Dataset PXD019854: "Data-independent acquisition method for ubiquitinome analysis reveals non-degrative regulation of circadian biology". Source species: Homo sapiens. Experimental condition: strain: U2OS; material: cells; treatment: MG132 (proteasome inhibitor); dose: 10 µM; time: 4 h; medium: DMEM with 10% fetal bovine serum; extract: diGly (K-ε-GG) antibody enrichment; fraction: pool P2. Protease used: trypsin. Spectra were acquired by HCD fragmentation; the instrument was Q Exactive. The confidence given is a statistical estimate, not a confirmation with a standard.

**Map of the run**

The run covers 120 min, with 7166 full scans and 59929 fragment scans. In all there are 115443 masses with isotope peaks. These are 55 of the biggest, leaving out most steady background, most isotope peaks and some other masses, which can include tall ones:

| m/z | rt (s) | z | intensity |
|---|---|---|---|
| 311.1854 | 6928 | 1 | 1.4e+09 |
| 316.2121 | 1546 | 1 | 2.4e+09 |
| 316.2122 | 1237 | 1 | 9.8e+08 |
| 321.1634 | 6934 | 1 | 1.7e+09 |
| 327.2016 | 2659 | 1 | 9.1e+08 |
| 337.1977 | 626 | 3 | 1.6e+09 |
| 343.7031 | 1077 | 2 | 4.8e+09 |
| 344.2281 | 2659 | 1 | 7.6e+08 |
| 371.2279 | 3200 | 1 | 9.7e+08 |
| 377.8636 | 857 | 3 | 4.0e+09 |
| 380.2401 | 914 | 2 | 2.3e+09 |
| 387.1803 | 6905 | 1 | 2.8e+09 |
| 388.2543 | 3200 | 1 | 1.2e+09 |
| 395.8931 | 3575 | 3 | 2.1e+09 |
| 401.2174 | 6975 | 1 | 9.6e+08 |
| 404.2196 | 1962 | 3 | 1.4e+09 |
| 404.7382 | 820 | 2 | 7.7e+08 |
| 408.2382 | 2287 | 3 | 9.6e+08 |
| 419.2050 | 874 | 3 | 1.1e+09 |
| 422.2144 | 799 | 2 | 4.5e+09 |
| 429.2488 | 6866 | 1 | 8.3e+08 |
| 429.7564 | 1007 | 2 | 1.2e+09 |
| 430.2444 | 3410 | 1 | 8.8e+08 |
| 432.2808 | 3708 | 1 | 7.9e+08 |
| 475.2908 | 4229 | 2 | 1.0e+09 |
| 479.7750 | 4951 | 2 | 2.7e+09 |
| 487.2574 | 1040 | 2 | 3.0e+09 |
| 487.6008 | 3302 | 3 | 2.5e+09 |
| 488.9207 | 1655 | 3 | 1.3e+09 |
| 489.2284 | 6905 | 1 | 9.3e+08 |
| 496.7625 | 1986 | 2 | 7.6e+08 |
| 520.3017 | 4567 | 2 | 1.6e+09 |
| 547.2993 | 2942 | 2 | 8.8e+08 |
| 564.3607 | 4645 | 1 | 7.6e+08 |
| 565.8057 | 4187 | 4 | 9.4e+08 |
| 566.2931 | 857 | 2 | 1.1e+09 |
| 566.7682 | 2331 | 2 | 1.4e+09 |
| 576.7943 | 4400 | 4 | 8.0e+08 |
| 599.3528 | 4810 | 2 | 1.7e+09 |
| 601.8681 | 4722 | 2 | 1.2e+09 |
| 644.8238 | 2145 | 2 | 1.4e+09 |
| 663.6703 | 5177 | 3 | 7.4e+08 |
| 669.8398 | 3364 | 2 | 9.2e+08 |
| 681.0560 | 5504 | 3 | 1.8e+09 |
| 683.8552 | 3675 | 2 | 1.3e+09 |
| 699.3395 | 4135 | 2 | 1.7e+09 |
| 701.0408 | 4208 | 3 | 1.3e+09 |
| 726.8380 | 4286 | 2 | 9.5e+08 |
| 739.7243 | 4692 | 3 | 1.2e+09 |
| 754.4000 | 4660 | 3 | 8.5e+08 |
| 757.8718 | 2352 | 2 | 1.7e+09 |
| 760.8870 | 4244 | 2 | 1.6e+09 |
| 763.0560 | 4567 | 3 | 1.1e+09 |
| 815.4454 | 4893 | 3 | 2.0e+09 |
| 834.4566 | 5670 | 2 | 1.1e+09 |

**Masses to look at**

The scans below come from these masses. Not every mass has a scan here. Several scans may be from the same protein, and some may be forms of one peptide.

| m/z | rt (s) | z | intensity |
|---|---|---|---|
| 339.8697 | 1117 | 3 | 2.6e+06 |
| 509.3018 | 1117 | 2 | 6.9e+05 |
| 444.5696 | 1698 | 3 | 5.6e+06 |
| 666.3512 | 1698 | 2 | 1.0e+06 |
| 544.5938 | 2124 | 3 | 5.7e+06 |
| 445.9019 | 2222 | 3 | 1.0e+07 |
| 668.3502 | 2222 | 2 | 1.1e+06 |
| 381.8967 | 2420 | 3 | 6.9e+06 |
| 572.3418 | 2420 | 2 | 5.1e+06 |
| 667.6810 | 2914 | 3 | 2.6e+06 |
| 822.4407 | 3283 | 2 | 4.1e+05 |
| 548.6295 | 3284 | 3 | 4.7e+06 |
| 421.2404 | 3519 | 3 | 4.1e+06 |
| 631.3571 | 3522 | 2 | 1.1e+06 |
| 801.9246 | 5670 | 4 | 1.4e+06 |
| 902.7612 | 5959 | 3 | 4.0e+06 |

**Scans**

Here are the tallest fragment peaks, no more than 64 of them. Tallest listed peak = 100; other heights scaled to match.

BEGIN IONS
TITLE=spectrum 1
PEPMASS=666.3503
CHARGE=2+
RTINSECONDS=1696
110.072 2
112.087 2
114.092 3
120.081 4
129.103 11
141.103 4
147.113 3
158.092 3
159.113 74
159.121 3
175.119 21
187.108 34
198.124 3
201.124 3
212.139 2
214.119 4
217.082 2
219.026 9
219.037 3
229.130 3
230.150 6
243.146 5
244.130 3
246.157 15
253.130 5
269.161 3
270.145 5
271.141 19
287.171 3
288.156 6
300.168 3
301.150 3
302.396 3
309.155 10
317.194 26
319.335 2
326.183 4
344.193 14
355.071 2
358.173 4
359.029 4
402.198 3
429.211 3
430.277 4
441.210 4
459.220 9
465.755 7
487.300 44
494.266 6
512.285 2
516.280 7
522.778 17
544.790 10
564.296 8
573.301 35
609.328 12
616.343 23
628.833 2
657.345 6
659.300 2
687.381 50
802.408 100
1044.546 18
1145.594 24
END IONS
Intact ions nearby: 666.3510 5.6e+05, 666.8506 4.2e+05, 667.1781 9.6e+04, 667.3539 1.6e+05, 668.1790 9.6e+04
What each peak is: 112.087 = R-17 immonium, 158.092 = y(1)-17, 159.113 = a(2), 175.119 = y(1), 187.108 = b(2), 201.124 = int VT, 229.130 = y(2)-17, 246.157 = y(2), 270.145 = b(3)-18, 288.156 = b(3), 300.168 = y(3)-17, 317.194 = y(3), 344.193 = y(7)^2, 358.173 = int K[GG]D, 429.211 = int K[GG]DA, 430.277 = y(4), 441.210 = int TK[GG]D-18, 459.220 = int TK[GG]D, 487.300 = y(5), 512.285 = b(4)-18, 522.778 = y(9)^2, 564.296 = y(10)-18^2, 573.301 = y(10)^2, 616.343 = y(6), 657.345 = prec-18^2, 687.381 = y(7), 802.408 = y(8), 1044.546 = y(9), 1145.594 = y(10)
Candidates:
1) SVTK[GG]DAEGLAAR (near certain, 99%)

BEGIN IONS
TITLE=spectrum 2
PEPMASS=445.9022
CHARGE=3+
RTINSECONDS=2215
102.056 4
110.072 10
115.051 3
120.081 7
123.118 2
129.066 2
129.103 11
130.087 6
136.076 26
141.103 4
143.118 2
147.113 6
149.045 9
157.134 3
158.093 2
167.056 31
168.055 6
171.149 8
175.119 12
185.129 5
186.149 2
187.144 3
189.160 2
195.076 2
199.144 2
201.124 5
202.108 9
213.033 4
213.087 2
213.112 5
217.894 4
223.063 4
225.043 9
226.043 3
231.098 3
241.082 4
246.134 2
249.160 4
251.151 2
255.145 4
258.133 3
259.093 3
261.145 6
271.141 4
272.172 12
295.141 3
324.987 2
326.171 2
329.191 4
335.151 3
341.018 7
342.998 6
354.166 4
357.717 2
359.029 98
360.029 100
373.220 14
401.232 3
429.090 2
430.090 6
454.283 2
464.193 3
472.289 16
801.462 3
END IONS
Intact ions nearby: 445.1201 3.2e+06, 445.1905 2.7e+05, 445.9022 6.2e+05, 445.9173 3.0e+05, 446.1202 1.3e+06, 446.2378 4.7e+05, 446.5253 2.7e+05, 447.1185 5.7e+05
What each peak is: 102.056 = a(1), 136.076 = Y immonium, 158.093 = y(1)-17, 175.119 = y(1), 231.098 = a(2), 241.082 = b(2)-18, 255.145 = y(2)-17, 259.093 = b(2), 272.172 = y(2), 354.166 = b(3)-18, 357.717 = y(5)^2, 373.220 = y(3), 401.232 = y(6)^2, 454.283 = y(4)-18, 472.289 = y(4), 801.462 = y(6)
Candidates:
1) EELYSK[GG]VTPR (near certain, 99%)

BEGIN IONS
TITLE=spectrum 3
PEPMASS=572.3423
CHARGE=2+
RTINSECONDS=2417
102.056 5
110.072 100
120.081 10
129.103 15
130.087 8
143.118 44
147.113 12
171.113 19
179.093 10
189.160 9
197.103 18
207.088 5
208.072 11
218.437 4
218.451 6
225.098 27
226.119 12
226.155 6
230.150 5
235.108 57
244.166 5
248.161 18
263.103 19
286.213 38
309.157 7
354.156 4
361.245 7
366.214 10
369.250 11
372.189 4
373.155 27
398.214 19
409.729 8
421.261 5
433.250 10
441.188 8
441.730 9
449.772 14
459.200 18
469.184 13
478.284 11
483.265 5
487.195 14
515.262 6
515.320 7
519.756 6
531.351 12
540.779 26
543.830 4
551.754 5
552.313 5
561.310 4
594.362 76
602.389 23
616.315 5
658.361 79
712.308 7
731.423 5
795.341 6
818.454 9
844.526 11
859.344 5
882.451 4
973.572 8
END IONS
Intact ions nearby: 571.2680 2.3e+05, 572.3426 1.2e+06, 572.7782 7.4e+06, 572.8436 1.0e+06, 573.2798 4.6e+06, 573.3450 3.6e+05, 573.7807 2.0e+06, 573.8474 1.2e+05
What each peak is: 102.056 = E immonium, 129.103 = y(1)-18, 130.087 = y(1)-17, 143.118 = a(2), 147.113 = y(1), 171.113 = b(2), 230.150 = y(2)-18, 248.161 = y(2), 361.245 = y(3), 478.284 = y(8)-18^2, 531.351 = y(5), 543.830 = y(9)^2, 602.389 = y(6), 844.526 = y(7), 973.572 = y(8)
Candidates:
1) GLEK[GG]AGLLTK (near certain, 99%)

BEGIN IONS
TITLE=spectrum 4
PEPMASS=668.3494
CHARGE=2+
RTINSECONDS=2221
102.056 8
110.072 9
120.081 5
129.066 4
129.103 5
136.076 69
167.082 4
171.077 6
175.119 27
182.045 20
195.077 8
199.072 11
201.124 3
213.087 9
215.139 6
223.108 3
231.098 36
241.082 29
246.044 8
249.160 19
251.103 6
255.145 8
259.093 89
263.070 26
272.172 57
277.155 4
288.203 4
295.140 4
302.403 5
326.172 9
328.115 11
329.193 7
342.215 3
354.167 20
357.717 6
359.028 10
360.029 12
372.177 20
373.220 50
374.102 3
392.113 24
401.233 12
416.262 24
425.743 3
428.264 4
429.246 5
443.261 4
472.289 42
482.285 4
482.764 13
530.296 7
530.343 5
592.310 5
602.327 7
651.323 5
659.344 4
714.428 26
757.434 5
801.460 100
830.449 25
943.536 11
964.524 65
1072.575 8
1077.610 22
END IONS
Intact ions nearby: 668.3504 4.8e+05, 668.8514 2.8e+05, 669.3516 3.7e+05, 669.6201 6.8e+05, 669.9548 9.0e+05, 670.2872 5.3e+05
Same neutral mass as scan 2, in a different charge state and at about the same time. Shared peaks include scan 2's b(2), y(1), y(2), y(3), y(4), y(5)^2, y(6) and y(6)^2.
What each peak is: 102.056 = a(1), 136.076 = Y immonium, 175.119 = y(1), 201.124 = int VT, 223.108 = int YS-28, 231.098 = a(2), 241.082 = b(2)-18, 249.160 = int LY-28, 251.103 = int YS, 255.145 = y(2)-17, 259.093 = b(2), 272.172 = y(2), 277.155 = int LY, 342.215 = int K[GG]V, 354.167 = b(3)-18, 357.717 = y(5)^2, 372.177 = b(3), 373.220 = y(3), 401.233 = y(6)^2, 429.246 = int SK[GG]V, 443.261 = int K[GG]VT, 472.289 = y(4), 482.764 = y(7)^2, 530.296 = y(8)-18^2, 592.310 = int YSK[GG]V, 659.344 = prec-18^2, 714.428 = y(5), 801.460 = y(6), 964.524 = y(7), 1077.610 = y(8)
Candidates:
1) EELYSK[GG]VTPR (near certain, 99%)

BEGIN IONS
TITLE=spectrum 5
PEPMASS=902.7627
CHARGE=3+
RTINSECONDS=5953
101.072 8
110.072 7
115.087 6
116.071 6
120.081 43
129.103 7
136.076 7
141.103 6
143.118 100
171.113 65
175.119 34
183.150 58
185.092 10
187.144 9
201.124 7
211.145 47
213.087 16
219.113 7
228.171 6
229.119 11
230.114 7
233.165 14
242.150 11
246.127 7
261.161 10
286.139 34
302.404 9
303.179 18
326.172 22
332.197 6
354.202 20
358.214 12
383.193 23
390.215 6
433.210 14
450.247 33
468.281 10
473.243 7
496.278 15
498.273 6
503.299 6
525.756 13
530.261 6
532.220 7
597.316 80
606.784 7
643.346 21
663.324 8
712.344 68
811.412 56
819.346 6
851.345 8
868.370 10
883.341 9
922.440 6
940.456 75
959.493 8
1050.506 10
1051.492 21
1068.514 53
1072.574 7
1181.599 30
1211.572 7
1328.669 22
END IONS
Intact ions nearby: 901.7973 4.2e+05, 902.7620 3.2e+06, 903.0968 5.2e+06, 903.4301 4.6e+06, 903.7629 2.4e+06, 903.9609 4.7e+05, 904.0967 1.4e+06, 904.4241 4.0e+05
What each peak is: 101.072 = Q immonium, 120.081 = F immonium, 143.118 = a(2), 171.113 = b(2), 175.119 = y(1), 183.150 = int PL-28, 185.092 = int DP-28, 201.124 = int LD-28, 211.145 = int PL, 213.087 = int DP, 229.119 = int LD, 233.165 = int LF-28, 242.150 = int LQ, 261.161 = int LF, 286.139 = b(3), 303.179 = y(2), 326.172 = int LDP, 358.214 = int PLF, 383.193 = b(4), 390.215 = int K[GG]F, 450.247 = y(3), 468.281 = a(5), 473.243 = int DPLF, 496.278 = b(5), 503.299 = int K[GG]FL, 525.756 = y(8)-18^2, 532.220 = int C[Carbamidomethyl]EK[GG], 597.316 = y(4), 643.346 = b(6), 712.344 = y(5), 811.412 = y(6), 922.440 = y(7)-18, 940.456 = y(7), 1050.506 = y(8)-18, 1051.492 = y(8)-17, 1068.514 = y(8), 1181.599 = y(9), 1328.669 = y(10)
Candidates:
1) GLDPLFGM[Oxidation]C[Carbamidomethyl]EK[GG]FLQEVDFFQR (near certain, 99%)

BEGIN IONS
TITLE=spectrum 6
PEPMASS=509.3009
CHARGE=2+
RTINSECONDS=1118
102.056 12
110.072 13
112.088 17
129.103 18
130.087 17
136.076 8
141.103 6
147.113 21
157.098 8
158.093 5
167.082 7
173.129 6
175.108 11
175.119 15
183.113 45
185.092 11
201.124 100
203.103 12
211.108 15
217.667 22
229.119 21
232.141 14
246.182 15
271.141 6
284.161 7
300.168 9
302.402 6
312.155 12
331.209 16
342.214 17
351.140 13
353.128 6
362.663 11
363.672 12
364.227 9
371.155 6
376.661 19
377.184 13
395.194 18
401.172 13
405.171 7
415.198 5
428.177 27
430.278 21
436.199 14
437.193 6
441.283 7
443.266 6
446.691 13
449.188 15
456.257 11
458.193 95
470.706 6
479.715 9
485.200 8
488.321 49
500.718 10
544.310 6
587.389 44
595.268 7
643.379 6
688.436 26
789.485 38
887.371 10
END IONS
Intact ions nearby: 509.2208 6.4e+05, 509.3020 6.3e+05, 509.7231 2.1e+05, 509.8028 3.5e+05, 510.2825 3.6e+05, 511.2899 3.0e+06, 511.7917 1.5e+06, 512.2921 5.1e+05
What each peak is: 102.056 = a(1), 129.103 = y(1)-18, 130.087 = y(1)-17, 147.113 = y(1), 201.124 = a(2), 211.108 = b(2)-18, 229.119 = b(2), 246.182 = y(2), 312.155 = b(3)-18, 441.283 = int VK[GG]V, 488.321 = y(3), 544.310 = int TTVK[GG], 587.389 = y(4), 688.436 = y(5), 789.485 = y(6)
Candidates:
1) EVTTVK[GG]VK (near certain, 99%)

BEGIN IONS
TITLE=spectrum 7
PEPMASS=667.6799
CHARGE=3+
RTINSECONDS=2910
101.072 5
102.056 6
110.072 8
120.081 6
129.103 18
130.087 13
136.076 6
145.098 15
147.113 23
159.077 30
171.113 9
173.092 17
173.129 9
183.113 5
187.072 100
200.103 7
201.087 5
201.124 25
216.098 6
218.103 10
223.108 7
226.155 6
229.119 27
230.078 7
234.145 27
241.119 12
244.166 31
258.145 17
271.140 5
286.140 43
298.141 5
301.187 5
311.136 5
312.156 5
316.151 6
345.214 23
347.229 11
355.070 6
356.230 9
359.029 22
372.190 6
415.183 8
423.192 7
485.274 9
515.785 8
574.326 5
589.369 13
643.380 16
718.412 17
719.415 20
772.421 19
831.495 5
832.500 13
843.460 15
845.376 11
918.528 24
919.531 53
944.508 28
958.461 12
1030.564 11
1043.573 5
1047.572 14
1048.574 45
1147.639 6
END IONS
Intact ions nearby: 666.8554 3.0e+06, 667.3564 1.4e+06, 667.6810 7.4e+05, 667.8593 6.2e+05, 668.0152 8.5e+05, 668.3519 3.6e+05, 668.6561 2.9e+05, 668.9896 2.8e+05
What each peak is: 101.072 = Q immonium, 102.056 = E immonium, 129.103 = y(1)-18, 130.087 = y(1)-17, 147.113 = y(1), 226.155 = y(2)-18, 244.166 = y(2), 345.214 = y(3), 423.192 = b(7)^2, 643.380 = y(6), 772.421 = y(7), 843.460 = y(8), 845.376 = b(7), 944.508 = y(9), 958.461 = b(8), 1043.573 = y(10)
Candidates:
1) GK[GG]NTTNDLVTAEAQVTPK (near certain, 99%)

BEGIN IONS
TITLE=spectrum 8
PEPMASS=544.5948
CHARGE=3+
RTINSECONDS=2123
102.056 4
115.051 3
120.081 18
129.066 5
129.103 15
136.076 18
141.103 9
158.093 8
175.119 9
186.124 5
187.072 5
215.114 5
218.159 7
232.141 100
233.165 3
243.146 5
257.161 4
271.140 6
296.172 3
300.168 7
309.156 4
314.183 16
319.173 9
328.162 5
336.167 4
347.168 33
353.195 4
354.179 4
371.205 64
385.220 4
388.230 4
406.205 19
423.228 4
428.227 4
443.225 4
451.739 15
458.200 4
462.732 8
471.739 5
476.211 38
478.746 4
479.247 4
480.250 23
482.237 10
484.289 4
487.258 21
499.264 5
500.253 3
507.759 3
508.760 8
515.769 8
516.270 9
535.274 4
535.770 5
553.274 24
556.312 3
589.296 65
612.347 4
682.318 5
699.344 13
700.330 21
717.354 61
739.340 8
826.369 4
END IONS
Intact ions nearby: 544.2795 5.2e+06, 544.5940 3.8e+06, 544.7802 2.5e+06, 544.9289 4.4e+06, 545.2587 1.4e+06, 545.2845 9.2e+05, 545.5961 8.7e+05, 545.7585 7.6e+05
What each peak is: 102.056 = E immonium, 120.081 = F immonium, 136.076 = Y immonium, 158.093 = y(1)-17, 175.119 = y(1), 215.114 = y(2)-17, 232.141 = y(2), 296.172 = b(2)-18, 314.183 = b(2), 319.173 = y(3), 406.205 = y(4), 443.225 = b(3), 553.274 = y(5), 556.312 = b(4), 682.318 = y(6), 739.340 = y(7), 826.369 = y(8)
Candidates:
1) AK[GG]ELYSSGEFSSGR (near certain, 99%)

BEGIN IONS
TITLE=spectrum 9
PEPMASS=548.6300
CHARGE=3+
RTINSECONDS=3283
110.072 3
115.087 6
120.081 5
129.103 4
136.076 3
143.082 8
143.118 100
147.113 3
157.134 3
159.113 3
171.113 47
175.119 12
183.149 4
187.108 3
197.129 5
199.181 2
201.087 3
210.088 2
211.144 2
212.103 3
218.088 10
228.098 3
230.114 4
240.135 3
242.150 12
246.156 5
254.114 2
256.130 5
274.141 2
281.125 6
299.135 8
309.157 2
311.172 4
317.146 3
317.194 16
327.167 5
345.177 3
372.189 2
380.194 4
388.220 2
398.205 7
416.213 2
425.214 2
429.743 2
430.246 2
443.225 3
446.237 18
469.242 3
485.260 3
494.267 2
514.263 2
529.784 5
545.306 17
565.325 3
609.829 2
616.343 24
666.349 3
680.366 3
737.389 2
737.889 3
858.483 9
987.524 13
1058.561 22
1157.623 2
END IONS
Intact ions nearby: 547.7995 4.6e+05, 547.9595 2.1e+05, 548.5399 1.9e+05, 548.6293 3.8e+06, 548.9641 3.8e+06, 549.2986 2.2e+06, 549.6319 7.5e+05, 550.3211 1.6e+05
What each peak is: 115.087 = int AA-28, 143.082 = int AA, 143.118 = a(2), 159.113 = int SV-28, 171.113 = b(2), 175.119 = y(1), 187.108 = int SV, 201.087 = int AE, 212.103 = int AAS-18, 230.114 = int AAS, 242.150 = b(3), 246.156 = y(2), 256.130 = int SSV-18, 274.141 = int SSV, 317.146 = int AASS, 317.194 = y(3), 345.177 = int ASSV, 372.189 = int EK[GG], 425.214 = int AEK[GG]-18, 429.743 = y(7)^2, 430.246 = y(7)^2 13C, 443.225 = int AEK[GG], 446.237 = y(4), 469.242 = b(6)-18, 485.260 = y(8)-18^2, 494.267 = y(8)^2, 514.263 = int AEK[GG]A, 529.784 = y(9)^2, 545.306 = y(5), 616.343 = y(6), 666.349 = y(12)^2, 737.389 = y(14)^2, 737.889 = y(14)^2 13C, 858.483 = y(7), 987.524 = y(8), 1058.561 = y(9), 1157.623 = y(10)
Candidates:
1) AVAASSVAEK[GG]AVEAAR (near certain, 99%)

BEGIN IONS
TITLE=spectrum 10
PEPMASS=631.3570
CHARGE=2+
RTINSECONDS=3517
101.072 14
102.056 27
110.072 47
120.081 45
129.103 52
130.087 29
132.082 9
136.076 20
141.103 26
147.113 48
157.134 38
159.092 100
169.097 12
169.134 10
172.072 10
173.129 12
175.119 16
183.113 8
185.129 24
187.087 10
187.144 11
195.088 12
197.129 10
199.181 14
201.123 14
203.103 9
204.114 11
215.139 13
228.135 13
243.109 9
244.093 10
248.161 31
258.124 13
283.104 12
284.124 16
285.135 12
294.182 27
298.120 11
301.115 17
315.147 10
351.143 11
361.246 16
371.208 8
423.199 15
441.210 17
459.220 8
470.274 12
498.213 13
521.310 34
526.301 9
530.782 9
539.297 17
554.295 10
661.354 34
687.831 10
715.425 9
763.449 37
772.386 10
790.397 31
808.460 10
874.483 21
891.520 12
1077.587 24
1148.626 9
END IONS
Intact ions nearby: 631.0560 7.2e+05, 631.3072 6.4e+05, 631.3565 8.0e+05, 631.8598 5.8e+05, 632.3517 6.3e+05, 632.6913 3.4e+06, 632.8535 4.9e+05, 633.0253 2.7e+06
What each peak is: 101.072 = Q immonium, 120.081 = F immonium, 129.103 = y(1)-18, 130.087 = y(1)-17, 147.113 = y(1), 157.134 = a(2), 159.092 = W immonium, 185.129 = b(2), 228.135 = int GGI, 294.182 = y(2), 371.208 = b(3), 470.274 = int K[GG]GGI, 521.310 = y(5), 530.782 = y(8)-17^2, 539.297 = y(8)^2, 763.449 = y(6), 874.483 = y(7)-17, 1077.587 = y(8), 1148.626 = y(9)
Candidates:
1) IAWQK[GG]GGIFK (near certain, 99%)

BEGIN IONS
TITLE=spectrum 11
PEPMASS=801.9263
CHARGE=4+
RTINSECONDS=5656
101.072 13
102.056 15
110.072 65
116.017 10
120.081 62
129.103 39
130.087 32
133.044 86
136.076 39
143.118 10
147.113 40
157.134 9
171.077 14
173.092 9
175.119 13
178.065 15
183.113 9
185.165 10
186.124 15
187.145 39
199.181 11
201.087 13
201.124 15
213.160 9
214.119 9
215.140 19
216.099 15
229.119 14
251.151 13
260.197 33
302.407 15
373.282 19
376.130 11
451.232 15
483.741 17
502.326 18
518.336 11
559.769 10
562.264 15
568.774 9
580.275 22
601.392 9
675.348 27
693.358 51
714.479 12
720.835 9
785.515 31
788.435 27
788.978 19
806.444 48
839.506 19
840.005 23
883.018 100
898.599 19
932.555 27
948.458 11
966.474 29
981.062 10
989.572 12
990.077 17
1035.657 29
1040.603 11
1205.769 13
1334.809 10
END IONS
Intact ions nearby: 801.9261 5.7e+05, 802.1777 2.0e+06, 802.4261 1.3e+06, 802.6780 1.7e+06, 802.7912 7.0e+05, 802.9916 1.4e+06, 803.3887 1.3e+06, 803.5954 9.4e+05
What each peak is: 102.056 = a(1), 110.072 = H immonium, 129.103 = y(1)-18, 130.087 = y(1)-17, 133.044 = C(cam) immonium, 147.113 = y(1), 173.092 = a(2), 185.165 = int LV-28, 186.124 = int NV-28, 187.145 = y(3)^2, 201.087 = b(2), 201.124 = int VE-28, 213.160 = int LV, 214.119 = int NV, 216.099 = int TN, 229.119 = int VE, 251.151 = int LH, 260.197 = y(2), 373.282 = y(3), 376.130 = int C[Carbamidomethyl]TN, 451.232 = b(4), 483.741 = b(8)^2, 502.326 = y(4), 518.336 = y(9)^2, 562.264 = b(5)-18, 580.275 = b(5), 601.392 = y(5), 675.348 = b(6)-18, 693.358 = b(6), 714.479 = y(6), 720.835 = b(12)^2, 785.515 = y(7), 788.435 = b(7)-18, 788.978 = y(13)^2, 806.444 = b(7), 839.506 = y(14)^2, 840.005 = y(14)^2 13C, 883.018 = y(15)^2, 898.599 = y(8), 932.555 = y(16)^2, 948.458 = b(8)-18, 966.474 = b(8), 981.062 = y(17)-17^2, 989.572 = y(17)^2, 990.077 = y(17)^2 13C, 1035.657 = y(9), 1205.769 = y(11), 1334.809 = y(12)
Candidates:
1) EALHELLC[Carbamidomethyl]C[Carbamidomethyl]TNVSTK[GG]EGIHLALVELLK (near certain, 99%)

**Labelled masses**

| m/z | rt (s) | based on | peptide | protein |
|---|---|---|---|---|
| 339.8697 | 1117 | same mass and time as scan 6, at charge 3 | EVTTVK[GG]VK | RMI1 |
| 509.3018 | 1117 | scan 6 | EVTTVK[GG]VK | RMI1 |
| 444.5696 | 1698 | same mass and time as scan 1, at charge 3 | SVTK[GG]DAEGLAAR | INTS4 |
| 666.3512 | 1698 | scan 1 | SVTK[GG]DAEGLAAR | INTS4 |
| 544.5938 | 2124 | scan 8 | AK[GG]ELYSSGEFSSGR | INTS4 |
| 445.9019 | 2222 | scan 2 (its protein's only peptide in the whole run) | EELYSK[GG]VTPR | UBASH3B (rests on one peptide) |
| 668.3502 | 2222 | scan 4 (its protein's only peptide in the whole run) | EELYSK[GG]VTPR | UBASH3B (rests on one peptide) |
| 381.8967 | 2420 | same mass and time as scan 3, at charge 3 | GLEK[GG]AGLLTK | ASL |
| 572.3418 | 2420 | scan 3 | GLEK[GG]AGLLTK | ASL |
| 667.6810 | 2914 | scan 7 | GK[GG]NTTNDLVTAEAQVTPK | RMI1 |
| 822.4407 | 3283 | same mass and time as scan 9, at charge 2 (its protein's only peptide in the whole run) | AVAASSVAEK[GG]AVEAAR | JPH4 (rests on one peptide) |
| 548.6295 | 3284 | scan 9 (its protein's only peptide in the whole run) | AVAASSVAEK[GG]AVEAAR | JPH4 (rests on one peptide) |
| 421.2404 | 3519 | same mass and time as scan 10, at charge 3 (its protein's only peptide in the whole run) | IAWQK[GG]GGIFK | FPGS (rests on one peptide) |
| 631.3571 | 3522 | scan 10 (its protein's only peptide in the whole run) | IAWQK[GG]GGIFK | FPGS (rests on one peptide) |
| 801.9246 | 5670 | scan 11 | EALHELLC[Carbamidomethyl]C[Carbamidomethyl]TNVSTK[GG]EGIHLALVELLK | INTS4 |
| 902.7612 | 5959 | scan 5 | GLDPLFGM[Oxidation]C[Carbamidomethyl]EK[GG]FLQEVDFFQR | INTS4 |

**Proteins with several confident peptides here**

- Scans 1, 5, 8 and 11: 4 peptides of Integrator complex subunit 4 (INTS4, Q96HW7). These scans cover residues 183-194, 339-352, 465-491 and 743-763 of its 963 residues.
- Scans 6 and 7: 2 peptides of RecQ-mediated genome instability protein 1 (RMI1, Q9H9A7). These scans cover residues 108-125 and 504-511 of its 625 residues.